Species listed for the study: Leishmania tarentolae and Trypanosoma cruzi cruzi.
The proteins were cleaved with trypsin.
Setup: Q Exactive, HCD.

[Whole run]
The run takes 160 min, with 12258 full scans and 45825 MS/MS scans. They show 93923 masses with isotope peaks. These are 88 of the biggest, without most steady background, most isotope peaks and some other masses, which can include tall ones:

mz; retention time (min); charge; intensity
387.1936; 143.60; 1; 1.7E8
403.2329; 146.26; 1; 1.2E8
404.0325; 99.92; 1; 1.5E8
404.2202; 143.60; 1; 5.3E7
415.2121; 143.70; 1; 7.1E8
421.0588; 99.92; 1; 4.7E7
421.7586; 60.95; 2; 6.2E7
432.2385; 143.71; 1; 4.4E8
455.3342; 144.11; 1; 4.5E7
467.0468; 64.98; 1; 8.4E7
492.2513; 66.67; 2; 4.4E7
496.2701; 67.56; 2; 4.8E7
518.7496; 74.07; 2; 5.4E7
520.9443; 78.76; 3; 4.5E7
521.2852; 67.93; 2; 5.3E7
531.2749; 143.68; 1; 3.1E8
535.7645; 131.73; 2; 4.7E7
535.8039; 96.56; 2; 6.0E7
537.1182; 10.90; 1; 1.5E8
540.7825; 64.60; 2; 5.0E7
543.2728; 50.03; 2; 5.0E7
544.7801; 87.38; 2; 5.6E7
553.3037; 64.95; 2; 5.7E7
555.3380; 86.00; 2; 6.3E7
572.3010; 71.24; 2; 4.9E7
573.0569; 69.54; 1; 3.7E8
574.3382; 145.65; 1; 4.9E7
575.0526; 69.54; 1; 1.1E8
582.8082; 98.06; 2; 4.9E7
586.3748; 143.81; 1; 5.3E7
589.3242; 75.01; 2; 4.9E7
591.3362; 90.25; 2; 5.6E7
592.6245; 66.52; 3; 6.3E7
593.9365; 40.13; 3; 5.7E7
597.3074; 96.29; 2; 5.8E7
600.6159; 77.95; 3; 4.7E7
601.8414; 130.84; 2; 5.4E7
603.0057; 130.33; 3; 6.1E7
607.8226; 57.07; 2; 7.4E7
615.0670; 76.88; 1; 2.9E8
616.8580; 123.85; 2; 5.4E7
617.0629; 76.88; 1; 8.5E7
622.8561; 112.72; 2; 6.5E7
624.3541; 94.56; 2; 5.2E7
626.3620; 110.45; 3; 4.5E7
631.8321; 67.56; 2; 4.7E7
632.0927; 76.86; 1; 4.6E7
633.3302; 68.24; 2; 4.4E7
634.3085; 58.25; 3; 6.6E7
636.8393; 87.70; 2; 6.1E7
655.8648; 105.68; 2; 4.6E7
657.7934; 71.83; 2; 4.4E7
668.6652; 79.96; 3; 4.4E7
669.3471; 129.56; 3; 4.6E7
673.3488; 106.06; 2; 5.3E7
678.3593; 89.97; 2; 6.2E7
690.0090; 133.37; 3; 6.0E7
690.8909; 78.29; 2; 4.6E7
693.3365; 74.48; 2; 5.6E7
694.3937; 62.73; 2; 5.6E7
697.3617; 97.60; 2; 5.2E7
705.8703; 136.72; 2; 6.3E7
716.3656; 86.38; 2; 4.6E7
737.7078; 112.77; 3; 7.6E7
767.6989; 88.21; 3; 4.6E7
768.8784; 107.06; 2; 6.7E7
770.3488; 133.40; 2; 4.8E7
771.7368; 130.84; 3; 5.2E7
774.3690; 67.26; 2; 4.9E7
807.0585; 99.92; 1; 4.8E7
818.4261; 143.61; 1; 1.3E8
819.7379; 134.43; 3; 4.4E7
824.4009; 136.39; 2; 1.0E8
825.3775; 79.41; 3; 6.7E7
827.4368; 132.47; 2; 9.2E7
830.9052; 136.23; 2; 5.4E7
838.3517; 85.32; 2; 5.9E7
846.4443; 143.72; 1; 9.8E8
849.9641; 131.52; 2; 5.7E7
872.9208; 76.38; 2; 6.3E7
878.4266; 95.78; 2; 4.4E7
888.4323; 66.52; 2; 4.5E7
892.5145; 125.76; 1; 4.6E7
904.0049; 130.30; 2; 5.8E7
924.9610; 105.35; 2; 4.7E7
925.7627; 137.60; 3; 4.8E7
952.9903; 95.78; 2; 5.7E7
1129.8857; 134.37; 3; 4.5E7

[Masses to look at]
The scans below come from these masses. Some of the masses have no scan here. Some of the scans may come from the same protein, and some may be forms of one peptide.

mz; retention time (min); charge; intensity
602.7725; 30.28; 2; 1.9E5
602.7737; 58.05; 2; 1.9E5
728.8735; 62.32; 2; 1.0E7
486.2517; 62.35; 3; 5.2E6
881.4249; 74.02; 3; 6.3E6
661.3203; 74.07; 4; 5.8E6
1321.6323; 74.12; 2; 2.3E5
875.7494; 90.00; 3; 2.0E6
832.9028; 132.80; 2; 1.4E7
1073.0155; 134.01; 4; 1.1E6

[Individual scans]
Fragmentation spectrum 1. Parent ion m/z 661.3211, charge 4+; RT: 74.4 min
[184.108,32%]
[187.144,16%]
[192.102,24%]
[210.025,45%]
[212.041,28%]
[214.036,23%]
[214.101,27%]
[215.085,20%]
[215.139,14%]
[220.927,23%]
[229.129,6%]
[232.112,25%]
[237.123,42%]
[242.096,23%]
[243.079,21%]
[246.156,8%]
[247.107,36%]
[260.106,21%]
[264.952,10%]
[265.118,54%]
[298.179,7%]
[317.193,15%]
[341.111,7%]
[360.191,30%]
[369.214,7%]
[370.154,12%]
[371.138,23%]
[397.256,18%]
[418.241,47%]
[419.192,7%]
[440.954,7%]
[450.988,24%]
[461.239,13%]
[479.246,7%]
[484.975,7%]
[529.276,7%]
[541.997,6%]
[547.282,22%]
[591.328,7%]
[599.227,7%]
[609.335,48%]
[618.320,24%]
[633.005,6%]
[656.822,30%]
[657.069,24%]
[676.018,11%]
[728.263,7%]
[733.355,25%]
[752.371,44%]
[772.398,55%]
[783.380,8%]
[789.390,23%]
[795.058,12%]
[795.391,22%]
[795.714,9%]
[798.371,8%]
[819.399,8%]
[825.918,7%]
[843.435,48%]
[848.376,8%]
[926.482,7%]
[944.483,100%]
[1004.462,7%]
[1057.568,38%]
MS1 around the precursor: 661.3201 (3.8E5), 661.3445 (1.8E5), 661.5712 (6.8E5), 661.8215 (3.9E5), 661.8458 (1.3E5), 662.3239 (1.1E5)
First choice: QMQGGDEVGQRRPLLEDDAETAAR [very likely, 90%]
Source protein: Uncharacterized protein (LtaPh_3549900, A0A640KU21)
Ion assignments: 246.156 is y2, 317.193 is y3, 418.241 is y4, 547.282 is y5, 618.320 is y6, 733.355 is y7, 848.376 is y8, 633.005 is y17^3+, 676.018 is y18^3+, 752.371 is y21^3+, 795.058 is y22^3+, 260.106 is b2, 229.129 is y2-NH3, 529.276 is y5-H2O, 242.096 is b2-H2O, 243.079 is b2-NH3, 370.154 is b3-H2O, 371.138 is b3-NH3, 599.227 is b6-H2O, 728.263 is b7-H2O, 1004.462 is b18-NH3^2+, 232.112 is a2, 656.822 is precursor-H2O^4+, 657.069 is precursor-NH3^4+, 795.391 is y22^3+ iso1
Looks chimeric with: YTITAYPDHIK (2+), giving 265.118 is b2, 397.256 is y3, 609.335 is y5, 772.398 is y6, 843.435 is y7, 944.483 is y8, 1057.568 is y9

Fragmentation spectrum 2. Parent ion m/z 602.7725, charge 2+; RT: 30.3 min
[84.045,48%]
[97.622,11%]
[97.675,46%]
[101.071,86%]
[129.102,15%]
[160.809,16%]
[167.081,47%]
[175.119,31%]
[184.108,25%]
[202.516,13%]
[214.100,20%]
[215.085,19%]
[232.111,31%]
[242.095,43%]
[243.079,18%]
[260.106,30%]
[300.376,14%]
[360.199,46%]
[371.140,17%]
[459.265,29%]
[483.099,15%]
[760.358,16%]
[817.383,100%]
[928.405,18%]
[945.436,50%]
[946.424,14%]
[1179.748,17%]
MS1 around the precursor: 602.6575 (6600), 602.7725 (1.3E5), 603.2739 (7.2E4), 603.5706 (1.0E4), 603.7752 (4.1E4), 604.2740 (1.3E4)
First choice: QMQGGDEVGQR [near certain, 99%]
Source protein: Uncharacterized protein (LtaPh_3549900, A0A640KU21)
Ion assignments: 175.119 is y1, 360.199 is y3, 459.265 is y4, 760.358 is y7, 817.383 is y8, 945.436 is y9, 260.106 is b2, 928.405 is y9-NH3, 242.095 is b2-H2O, 243.079 is b2-NH3, 371.140 is b3-NH3, 101.071 is a1, 232.111 is a2, 84.045 is imm E-H2O

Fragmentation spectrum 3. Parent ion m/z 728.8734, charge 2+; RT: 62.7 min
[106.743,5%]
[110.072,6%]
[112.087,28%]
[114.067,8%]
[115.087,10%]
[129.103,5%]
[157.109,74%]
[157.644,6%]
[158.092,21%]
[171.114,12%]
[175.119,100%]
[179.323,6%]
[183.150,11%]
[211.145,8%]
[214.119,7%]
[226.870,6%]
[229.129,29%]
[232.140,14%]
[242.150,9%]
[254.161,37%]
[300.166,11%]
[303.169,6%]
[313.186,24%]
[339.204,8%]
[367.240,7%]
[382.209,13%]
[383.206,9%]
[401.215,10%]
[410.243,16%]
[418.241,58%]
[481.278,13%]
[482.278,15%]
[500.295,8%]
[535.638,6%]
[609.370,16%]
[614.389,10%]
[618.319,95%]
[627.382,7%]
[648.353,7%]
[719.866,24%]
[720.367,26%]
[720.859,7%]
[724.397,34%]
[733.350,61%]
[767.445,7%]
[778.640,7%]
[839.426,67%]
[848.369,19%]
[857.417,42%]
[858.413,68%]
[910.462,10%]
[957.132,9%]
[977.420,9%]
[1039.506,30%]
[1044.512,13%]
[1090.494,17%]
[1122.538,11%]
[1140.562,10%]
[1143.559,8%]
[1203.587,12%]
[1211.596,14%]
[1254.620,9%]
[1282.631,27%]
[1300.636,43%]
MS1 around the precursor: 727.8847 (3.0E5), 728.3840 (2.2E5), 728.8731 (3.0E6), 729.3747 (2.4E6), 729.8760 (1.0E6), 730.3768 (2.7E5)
Against scan 1, the neutral mass is about 1185.52 Da lighter. The peaks in common include that scan's y4, y6, y7 and y8.
First choice: RPLLEDDAETAAR [near certain, 99%]
Source protein: Uncharacterized protein (LtaPh_3549900, A0A640KU21)
Ion assignments: 175.119 is y1, 418.241 is y4, 618.319 is y6, 733.350 is y7, 848.369 is y8, 977.420 is y9, 1090.494 is y10, 1203.587 is y11, 1300.636 is y12, 254.161 is b2, 367.240 is b3, 609.370 is b5, 724.397 is b6, 839.426 is b7, 910.462 is b8, 1039.506 is b9, 1140.562 is b10, 1211.596 is b11, 1282.631 is b12, 157.109 is y1-H2O, 158.092 is y1-NH3, 229.129 is y2-NH3, 300.166 is y3-NH3, 401.215 is y4-NH3, 1122.538 is b10-H2O, 719.866 is precursor-H2O^2+, 720.367 is precursor-NH3^2+, 183.150 is internal PL-CO, 211.145 is internal PL, 112.087 is imm R-NH3

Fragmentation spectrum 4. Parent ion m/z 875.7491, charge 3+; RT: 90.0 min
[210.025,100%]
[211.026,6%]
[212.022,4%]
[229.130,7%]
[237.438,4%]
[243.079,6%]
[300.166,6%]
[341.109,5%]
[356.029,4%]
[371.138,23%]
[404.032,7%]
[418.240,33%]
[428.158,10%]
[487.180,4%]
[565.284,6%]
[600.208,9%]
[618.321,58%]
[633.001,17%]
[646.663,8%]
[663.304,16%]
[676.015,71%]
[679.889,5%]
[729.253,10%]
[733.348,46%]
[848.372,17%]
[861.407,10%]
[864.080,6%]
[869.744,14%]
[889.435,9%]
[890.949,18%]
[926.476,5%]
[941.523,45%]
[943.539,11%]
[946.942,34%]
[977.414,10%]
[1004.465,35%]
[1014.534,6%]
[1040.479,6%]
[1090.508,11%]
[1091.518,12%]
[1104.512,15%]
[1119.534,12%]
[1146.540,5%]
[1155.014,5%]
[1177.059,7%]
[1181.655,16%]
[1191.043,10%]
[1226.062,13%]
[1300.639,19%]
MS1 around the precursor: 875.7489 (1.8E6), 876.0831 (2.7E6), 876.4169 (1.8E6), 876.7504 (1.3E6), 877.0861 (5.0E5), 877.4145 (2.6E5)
Compared with scan 1, this peptide measures about 17.03 Da lighter. The peaks in common include scan 1's y4, y6, y7 and y8. Shifted by that mass: that scan's b2 to 243.079.
First choice: (pyro)-QMQGGDEVGQRRPLLEDDAETAAR [near certain, 99%]
Source protein: Uncharacterized protein (LtaPh_3549900, A0A640KU21)
Ion assignments: 418.240 is y4, 618.321 is y6, 733.348 is y7, 848.372 is y8, 977.414 is y9, 1090.508 is y10, 1300.639 is y12, 243.079 is b2, 371.138 is b3, 428.158 is b4, 600.208 is b6, 729.253 is b7, 663.304 is b12^2+, 889.435 is b16^2+, 946.942 is b17^2+, 1004.465 is b18^2+, 1104.512 is b20^2+, 1155.014 is b21^2+, 1226.062 is b23^2+, 229.130 is y2-NH3, 300.166 is y3-NH3, 890.949 is y16-NH3^2+, 1119.534 is y21-NH3^2+, 869.744 is precursor-H2O^3+, 1091.518 is y10 iso1

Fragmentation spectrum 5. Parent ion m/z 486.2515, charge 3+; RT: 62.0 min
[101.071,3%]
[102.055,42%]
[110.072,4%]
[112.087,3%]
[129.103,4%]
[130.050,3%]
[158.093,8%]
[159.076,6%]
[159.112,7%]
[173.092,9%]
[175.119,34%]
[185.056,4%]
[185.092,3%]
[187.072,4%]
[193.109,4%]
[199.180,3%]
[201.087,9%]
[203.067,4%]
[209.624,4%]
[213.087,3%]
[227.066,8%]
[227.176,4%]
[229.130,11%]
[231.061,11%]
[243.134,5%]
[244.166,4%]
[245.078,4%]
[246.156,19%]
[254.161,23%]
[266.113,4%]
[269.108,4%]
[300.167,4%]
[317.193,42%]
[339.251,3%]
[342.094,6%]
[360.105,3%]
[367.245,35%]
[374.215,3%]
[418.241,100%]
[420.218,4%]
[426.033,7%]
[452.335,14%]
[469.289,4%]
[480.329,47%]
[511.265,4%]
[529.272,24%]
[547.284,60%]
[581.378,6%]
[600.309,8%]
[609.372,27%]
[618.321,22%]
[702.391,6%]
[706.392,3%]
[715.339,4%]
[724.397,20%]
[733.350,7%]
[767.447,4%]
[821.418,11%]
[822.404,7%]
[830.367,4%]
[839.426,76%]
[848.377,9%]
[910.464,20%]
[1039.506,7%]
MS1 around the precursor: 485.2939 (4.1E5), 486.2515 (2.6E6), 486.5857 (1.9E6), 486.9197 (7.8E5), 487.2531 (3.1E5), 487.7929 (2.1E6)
The same neutral mass as scan 3, at another charge. Shared peaks include that scan's b7, b8, b9, y1, y4, y6, y7 and y8.
First choice: RPLLEDDAETAAR [near certain, 99%]
Source protein: Uncharacterized protein (LtaPh_3549900, A0A640KU21)
Ion assignments: 175.119 is y1, 246.156 is y2, 317.193 is y3, 418.241 is y4, 209.624 is y4^2+, 547.284 is y5, 618.321 is y6, 733.350 is y7, 848.377 is y8, 254.161 is b2, 367.245 is b3, 480.329 is b4, 609.372 is b5, 724.397 is b6, 839.426 is b7, 420.218 is b7^2+, 910.464 is b8, 1039.506 is b9, 158.093 is y1-NH3, 229.130 is y2-NH3, 300.167 is y3-NH3, 529.272 is y5-H2O, 600.309 is y6-H2O, 715.339 is y7-H2O, 830.367 is y8-H2O, 706.392 is b6-H2O, 821.418 is b7-H2O, 822.404 is b7-NH3, 339.251 is a3, 452.335 is a4, 581.378 is a5, 159.076 is internal DA-CO, 173.092 is internal TA, 187.072 is internal DA, 199.180 is internal LL-CO, 201.087 is internal AE, 203.067 is internal DD-CO, 227.066 is internal ED-H2O, 227.176 is internal LL, 231.061 is internal DD, 243.134 is internal LE, 245.078 is internal ED, 342.094 is internal EDD-H2O, 360.105 is internal EDD, 102.055 is imm E, 112.087 is imm R-NH3

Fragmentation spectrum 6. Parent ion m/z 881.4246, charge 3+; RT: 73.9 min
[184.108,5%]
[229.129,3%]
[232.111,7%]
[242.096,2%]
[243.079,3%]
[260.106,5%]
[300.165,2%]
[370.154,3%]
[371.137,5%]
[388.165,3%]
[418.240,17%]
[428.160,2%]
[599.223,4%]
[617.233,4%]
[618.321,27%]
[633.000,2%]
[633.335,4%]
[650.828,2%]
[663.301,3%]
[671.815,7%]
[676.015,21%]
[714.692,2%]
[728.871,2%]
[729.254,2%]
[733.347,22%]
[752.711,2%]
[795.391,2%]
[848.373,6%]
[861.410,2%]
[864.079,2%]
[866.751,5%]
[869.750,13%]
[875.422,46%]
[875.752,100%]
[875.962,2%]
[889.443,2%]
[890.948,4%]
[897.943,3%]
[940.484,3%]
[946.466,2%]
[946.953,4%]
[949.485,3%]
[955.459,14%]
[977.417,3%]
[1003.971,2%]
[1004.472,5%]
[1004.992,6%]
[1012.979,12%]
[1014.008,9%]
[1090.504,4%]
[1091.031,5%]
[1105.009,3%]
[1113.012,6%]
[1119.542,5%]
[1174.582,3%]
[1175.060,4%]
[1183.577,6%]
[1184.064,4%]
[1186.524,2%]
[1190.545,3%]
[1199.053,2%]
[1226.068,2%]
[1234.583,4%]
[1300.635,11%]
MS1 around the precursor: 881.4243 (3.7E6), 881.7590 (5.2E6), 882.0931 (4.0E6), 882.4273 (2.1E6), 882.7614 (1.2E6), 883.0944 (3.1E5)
Same neutral mass as scan 1, at another charge. Shared peaks include scan 1's b2, y4, y6, y7 and y8.
First choice: QMQGGDEVGQRRPLLEDDAETAAR [near certain, 99%]
Source protein: Uncharacterized protein (LtaPh_3549900, A0A640KU21)
Ion assignments: 418.240 is y4, 618.321 is y6, 733.347 is y7, 848.373 is y8, 977.417 is y9, 1090.504 is y10, 1300.635 is y12, 650.828 is y12^2+, 728.871 is y13^2+, 260.106 is b2, 388.165 is b3, 617.233 is b6, 1186.524 is b11, 671.815 is b12^2+, 897.943 is b16^2+, 955.459 is b17^2+, 1012.979 is b18^2+, 1113.012 is b20^2+, 1199.053 is b22^2+, 1234.583 is b23^2+, 229.129 is y2-NH3, 300.165 is y3-NH3, 890.948 is y16-NH3^2+, 940.484 is y17-NH3^2+, 1004.992 is y18-NH3^2+, 1091.031 is y20-NH3^2+, 1119.542 is y21-NH3^2+, 1183.577 is y22-NH3^2+, 242.096 is b2-H2O, 243.079 is b2-NH3, 370.154 is b3-H2O, 371.137 is b3-NH3, 428.160 is b4-NH3, 599.223 is b6-H2O, 729.254 is b7-NH3, 663.301 is b12-NH3^2+, 889.443 is b16-NH3^2+, 946.466 is b17-H2O^2+, 946.953 is b17-NH3^2+, 1003.971 is b18-H2O^2+, 1004.472 is b18-NH3^2+, 1190.545 is b22-NH3^2+, 1226.068 is b23-NH3^2+, 232.111 is a2, 875.422 is precursor-H2O^3+, 875.752 is precursor-NH3^3+

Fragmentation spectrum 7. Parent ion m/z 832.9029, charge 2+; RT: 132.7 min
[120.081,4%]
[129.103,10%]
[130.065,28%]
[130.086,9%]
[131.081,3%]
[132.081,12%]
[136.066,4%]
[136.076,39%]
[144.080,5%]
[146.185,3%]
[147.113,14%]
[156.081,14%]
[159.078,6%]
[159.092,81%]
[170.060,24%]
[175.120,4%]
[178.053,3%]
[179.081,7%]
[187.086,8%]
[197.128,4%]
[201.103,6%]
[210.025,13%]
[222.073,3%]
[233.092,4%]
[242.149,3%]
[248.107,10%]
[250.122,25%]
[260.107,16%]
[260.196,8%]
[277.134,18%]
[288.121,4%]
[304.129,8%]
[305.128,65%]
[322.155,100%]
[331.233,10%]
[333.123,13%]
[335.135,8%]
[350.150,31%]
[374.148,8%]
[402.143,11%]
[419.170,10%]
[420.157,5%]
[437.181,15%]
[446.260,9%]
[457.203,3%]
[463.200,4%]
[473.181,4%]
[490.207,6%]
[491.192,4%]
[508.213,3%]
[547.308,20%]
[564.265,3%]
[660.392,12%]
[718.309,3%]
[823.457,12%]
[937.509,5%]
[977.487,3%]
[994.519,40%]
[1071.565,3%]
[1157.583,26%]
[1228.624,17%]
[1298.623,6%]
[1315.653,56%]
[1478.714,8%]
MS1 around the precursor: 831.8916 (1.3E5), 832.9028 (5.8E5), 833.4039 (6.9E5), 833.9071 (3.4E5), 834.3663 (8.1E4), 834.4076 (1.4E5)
First choice: WYSAYGNYLTDALK [near certain, 99%]
Source protein: Uncharacterized protein (LtaPh_3549900, A0A640KU21)
Ion assignments: 147.113 is y1, 260.196 is y2, 331.233 is y3, 446.260 is y4, 547.308 is y5, 660.392 is y6, 823.457 is y7, 994.519 is y9, 1157.583 is y10, 1228.624 is y11, 1315.653 is y12, 1478.714 is y13, 350.150 is b2, 437.181 is b3, 129.103 is y1-H2O, 130.086 is y1-NH3, 977.487 is y9-NH3, 1298.623 is y12-NH3, 419.170 is b3-H2O, 490.207 is b4-H2O, 322.155 is a2, 288.121 is internal TDA, 335.135 is internal YGN, 136.076 is imm Y, 159.092 is imm W

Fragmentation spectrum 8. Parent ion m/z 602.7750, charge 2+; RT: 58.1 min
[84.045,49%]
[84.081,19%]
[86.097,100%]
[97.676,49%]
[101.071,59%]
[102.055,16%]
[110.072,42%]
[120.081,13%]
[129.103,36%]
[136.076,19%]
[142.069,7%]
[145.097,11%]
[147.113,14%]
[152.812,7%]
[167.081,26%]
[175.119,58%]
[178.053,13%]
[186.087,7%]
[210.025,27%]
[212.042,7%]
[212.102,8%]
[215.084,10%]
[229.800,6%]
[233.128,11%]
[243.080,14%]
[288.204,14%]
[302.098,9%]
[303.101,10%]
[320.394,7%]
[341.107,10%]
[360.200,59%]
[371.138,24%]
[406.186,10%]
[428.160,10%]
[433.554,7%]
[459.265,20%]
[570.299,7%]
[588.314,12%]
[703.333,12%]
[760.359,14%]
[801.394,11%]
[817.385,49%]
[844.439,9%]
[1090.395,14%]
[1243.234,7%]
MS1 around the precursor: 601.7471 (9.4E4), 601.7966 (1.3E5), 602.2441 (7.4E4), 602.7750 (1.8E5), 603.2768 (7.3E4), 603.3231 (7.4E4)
Same precursor as scan 2, but 28 min later. Shared peaks include scan 2's y1, y3, y4, y7 and y8.
First choice: QMQGGDEVGQR [near certain, 99%]
Source protein: Uncharacterized protein (LtaPh_3549900, A0A640KU21)
Ion assignments: 175.119 is y1, 360.200 is y3, 459.265 is y4, 588.314 is y5, 703.333 is y6, 760.359 is y7, 817.385 is y8, 570.299 is y5-H2O, 243.080 is b2-NH3, 371.138 is b3-NH3, 428.160 is b4-NH3, 101.071 is a1, 302.098 is internal GDE, 84.045 is imm E-H2O, 102.055 is imm E

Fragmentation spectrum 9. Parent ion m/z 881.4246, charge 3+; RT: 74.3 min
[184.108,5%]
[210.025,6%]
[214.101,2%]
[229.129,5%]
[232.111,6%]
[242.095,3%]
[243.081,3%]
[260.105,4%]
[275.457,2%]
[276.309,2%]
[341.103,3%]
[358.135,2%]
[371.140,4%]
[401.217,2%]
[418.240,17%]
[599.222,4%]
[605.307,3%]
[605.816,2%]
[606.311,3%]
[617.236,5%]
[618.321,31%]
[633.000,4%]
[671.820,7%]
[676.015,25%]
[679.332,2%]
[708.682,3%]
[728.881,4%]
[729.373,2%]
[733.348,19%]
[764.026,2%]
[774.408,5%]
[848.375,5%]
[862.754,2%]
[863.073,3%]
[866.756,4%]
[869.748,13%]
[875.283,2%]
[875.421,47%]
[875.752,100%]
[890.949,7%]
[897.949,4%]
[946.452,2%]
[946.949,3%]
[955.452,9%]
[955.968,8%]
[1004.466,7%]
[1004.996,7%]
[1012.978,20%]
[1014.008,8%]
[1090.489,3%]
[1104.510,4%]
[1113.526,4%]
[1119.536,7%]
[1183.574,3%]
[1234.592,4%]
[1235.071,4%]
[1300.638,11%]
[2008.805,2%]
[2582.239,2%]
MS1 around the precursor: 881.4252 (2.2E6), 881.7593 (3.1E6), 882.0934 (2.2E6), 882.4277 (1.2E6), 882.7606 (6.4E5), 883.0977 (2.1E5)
Same precursor as scan 6 and at about the same time. Recurring here: that scan's b23^2+, y4, y6, y7, y8, y10, y12 and y13^2+.
First choice: QMQGGDEVGQRRPLLEDDAETAAR [very likely, 90%]
Source protein: Uncharacterized protein (LtaPh_3549900, A0A640KU21)
Ion assignments: 418.240 is y4, 618.321 is y6, 733.348 is y7, 848.375 is y8, 1090.489 is y10, 1300.638 is y12, 728.881 is y13^2+, 260.105 is b2, 617.236 is b6, 671.820 is b12^2+, 897.949 is b16^2+, 955.452 is b17^2+, 1012.978 is b18^2+, 1234.592 is b23^2+, 229.129 is y2-NH3, 401.217 is y4-NH3, 890.949 is y16-NH3^2+, 1004.996 is y18-NH3^2+, 1119.536 is y21-NH3^2+, 1183.574 is y22-NH3^2+, 242.095 is b2-H2O, 243.081 is b2-NH3, 371.140 is b3-NH3, 599.222 is b6-H2O, 946.452 is b17-H2O^2+, 946.949 is b17-NH3^2+, 1004.466 is b18-NH3^2+, 1104.510 is b20-NH3^2+, 232.111 is a2, 875.421 is precursor-H2O^3+, 875.752 is precursor-NH3^3+, 358.135 is internal QGGD

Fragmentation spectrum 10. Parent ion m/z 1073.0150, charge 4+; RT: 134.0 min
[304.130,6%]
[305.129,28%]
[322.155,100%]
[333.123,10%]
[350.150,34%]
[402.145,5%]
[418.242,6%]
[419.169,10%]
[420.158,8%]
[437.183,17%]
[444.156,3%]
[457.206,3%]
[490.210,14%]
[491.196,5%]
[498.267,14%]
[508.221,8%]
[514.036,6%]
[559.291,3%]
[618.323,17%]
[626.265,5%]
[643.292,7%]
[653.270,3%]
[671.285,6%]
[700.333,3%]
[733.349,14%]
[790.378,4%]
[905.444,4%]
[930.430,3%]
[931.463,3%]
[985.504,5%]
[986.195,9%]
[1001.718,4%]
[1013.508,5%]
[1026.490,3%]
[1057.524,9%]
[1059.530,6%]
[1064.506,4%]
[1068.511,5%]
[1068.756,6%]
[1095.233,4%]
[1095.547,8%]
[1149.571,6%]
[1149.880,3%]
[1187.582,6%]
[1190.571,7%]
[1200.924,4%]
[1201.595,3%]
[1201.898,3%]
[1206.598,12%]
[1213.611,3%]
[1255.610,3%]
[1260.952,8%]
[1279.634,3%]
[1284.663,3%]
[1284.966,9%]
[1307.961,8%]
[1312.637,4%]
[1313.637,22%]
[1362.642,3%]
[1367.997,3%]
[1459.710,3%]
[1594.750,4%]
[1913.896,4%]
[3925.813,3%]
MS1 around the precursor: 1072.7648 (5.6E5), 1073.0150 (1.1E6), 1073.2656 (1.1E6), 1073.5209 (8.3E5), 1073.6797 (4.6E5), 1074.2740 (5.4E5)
First choice: WYSAYGNYLTDALKQMQGGDEVGQRRPLLEDDAETAAR isolated at M+1 [very likely, 85%]
Source protein: Uncharacterized protein (LtaPh_3549900, A0A640KU21)
Ion assignments: 418.242 is y4, 618.323 is y6, 733.349 is y7, 985.504 is y27^3+, 1057.524 is y29^3+, 1149.571 is y31^3+, 1187.582 is y32^3+, 1206.598 is y33^3+, 1260.952 is y34^3+, 1313.637 is y36^3+, 1367.997 is y37^3+, 350.150 is b2, 437.183 is b3, 508.221 is b4, 671.285 is b5, 1312.637 is y24-H2O^2+, 419.169 is b3-H2O, 490.210 is b4-H2O, 653.270 is b5-H2O, 322.155 is a2, 643.292 is a5, 1068.511 is precursor-NH3^4+, 1068.756 is precursor-NH3^4+ iso1

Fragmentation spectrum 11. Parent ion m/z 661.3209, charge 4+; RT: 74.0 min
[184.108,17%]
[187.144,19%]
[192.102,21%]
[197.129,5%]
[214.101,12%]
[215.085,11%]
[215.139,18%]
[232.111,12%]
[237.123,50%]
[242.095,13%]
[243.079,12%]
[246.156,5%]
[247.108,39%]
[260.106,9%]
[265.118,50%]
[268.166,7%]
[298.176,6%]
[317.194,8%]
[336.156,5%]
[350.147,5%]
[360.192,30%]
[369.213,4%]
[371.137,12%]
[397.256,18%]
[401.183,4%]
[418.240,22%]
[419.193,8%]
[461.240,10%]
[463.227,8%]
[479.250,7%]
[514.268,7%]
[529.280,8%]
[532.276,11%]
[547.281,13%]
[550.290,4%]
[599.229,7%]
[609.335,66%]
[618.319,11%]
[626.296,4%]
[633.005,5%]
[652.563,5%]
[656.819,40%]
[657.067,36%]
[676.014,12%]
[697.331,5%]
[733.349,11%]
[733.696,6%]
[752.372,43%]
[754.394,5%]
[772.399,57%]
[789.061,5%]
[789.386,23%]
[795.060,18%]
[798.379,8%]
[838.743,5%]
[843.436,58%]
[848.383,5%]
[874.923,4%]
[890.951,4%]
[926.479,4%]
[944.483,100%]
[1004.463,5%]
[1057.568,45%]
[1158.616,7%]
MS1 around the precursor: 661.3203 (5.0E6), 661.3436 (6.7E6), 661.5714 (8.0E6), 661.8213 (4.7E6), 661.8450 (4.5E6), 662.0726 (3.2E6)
The same precursor as scan 1 and at about the same time. Recurring here: scan 1's y5, y6, y7, y8, y17^3+, y18^3+, y21^3+ and y22^3+.
First choice: QMQGGDEVGQRRPLLEDDAETAAR [near certain, 99%]
Source protein: Uncharacterized protein (LtaPh_3549900, A0A640KU21)
Ion assignments: 246.156 is y2, 317.194 is y3, 418.240 is y4, 547.281 is y5, 618.319 is y6, 733.349 is y7, 848.383 is y8, 633.005 is y17^3+, 676.014 is y18^3+, 752.372 is y21^3+, 795.060 is y22^3+, 838.743 is y23^3+, 260.106 is b2, 529.280 is y5-H2O, 890.951 is y16-NH3^2+, 242.095 is b2-H2O, 243.079 is b2-NH3, 371.137 is b3-NH3, 599.229 is b6-H2O, 1004.463 is b18-NH3^2+, 232.111 is a2, 656.819 is precursor-H2O^4+, 657.067 is precursor-NH3^4+
Looks chimeric with: YTITAYPDHIK (2+), giving 265.118 is b2, 397.256 is y3, 479.250 is b4, 550.290 is b5, 609.335 is y5, 772.399 is y6, 843.436 is y7, 944.483 is y8, 1057.568 is y9, 1158.616 is y10

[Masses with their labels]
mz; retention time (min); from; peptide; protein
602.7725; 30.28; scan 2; QMQGGDEVGQR; Uncharacterized protein (A0A640KU21)
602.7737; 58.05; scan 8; QMQGGDEVGQR; Uncharacterized protein (A0A640KU21)
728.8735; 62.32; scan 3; RPLLEDDAETAAR; Uncharacterized protein (A0A640KU21)
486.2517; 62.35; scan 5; RPLLEDDAETAAR; Uncharacterized protein (A0A640KU21)
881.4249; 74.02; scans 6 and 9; QMQGGDEVGQRRPLLEDDAETAAR; Uncharacterized protein (A0A640KU21)
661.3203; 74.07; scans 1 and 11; QMQGGDEVGQRRPLLEDDAETAAR; Uncharacterized protein (A0A640KU21)
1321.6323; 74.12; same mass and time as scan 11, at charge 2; QMQGGDEVGQRRPLLEDDAETAAR; Uncharacterized protein (A0A640KU21)
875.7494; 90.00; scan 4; (pyro)-QMQGGDEVGQRRPLLEDDAETAAR; Uncharacterized protein (A0A640KU21)
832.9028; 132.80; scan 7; WYSAYGNYLTDALK; Uncharacterized protein (A0A640KU21)
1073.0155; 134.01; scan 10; WYSAYGNYLTDALKQMQGGDEVGQRRPLLEDDAETAAR isolated at M+1; Uncharacterized protein (A0A640KU21)

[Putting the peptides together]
- Scans 1, 2, 3, 4, 5, 6, 7, 8, 9, 10 and 11: 5 peptides of Uncharacterized protein (LtaPh_3549900, A0A640KU21). These scans cover residues 897-934 of its 1020 residues.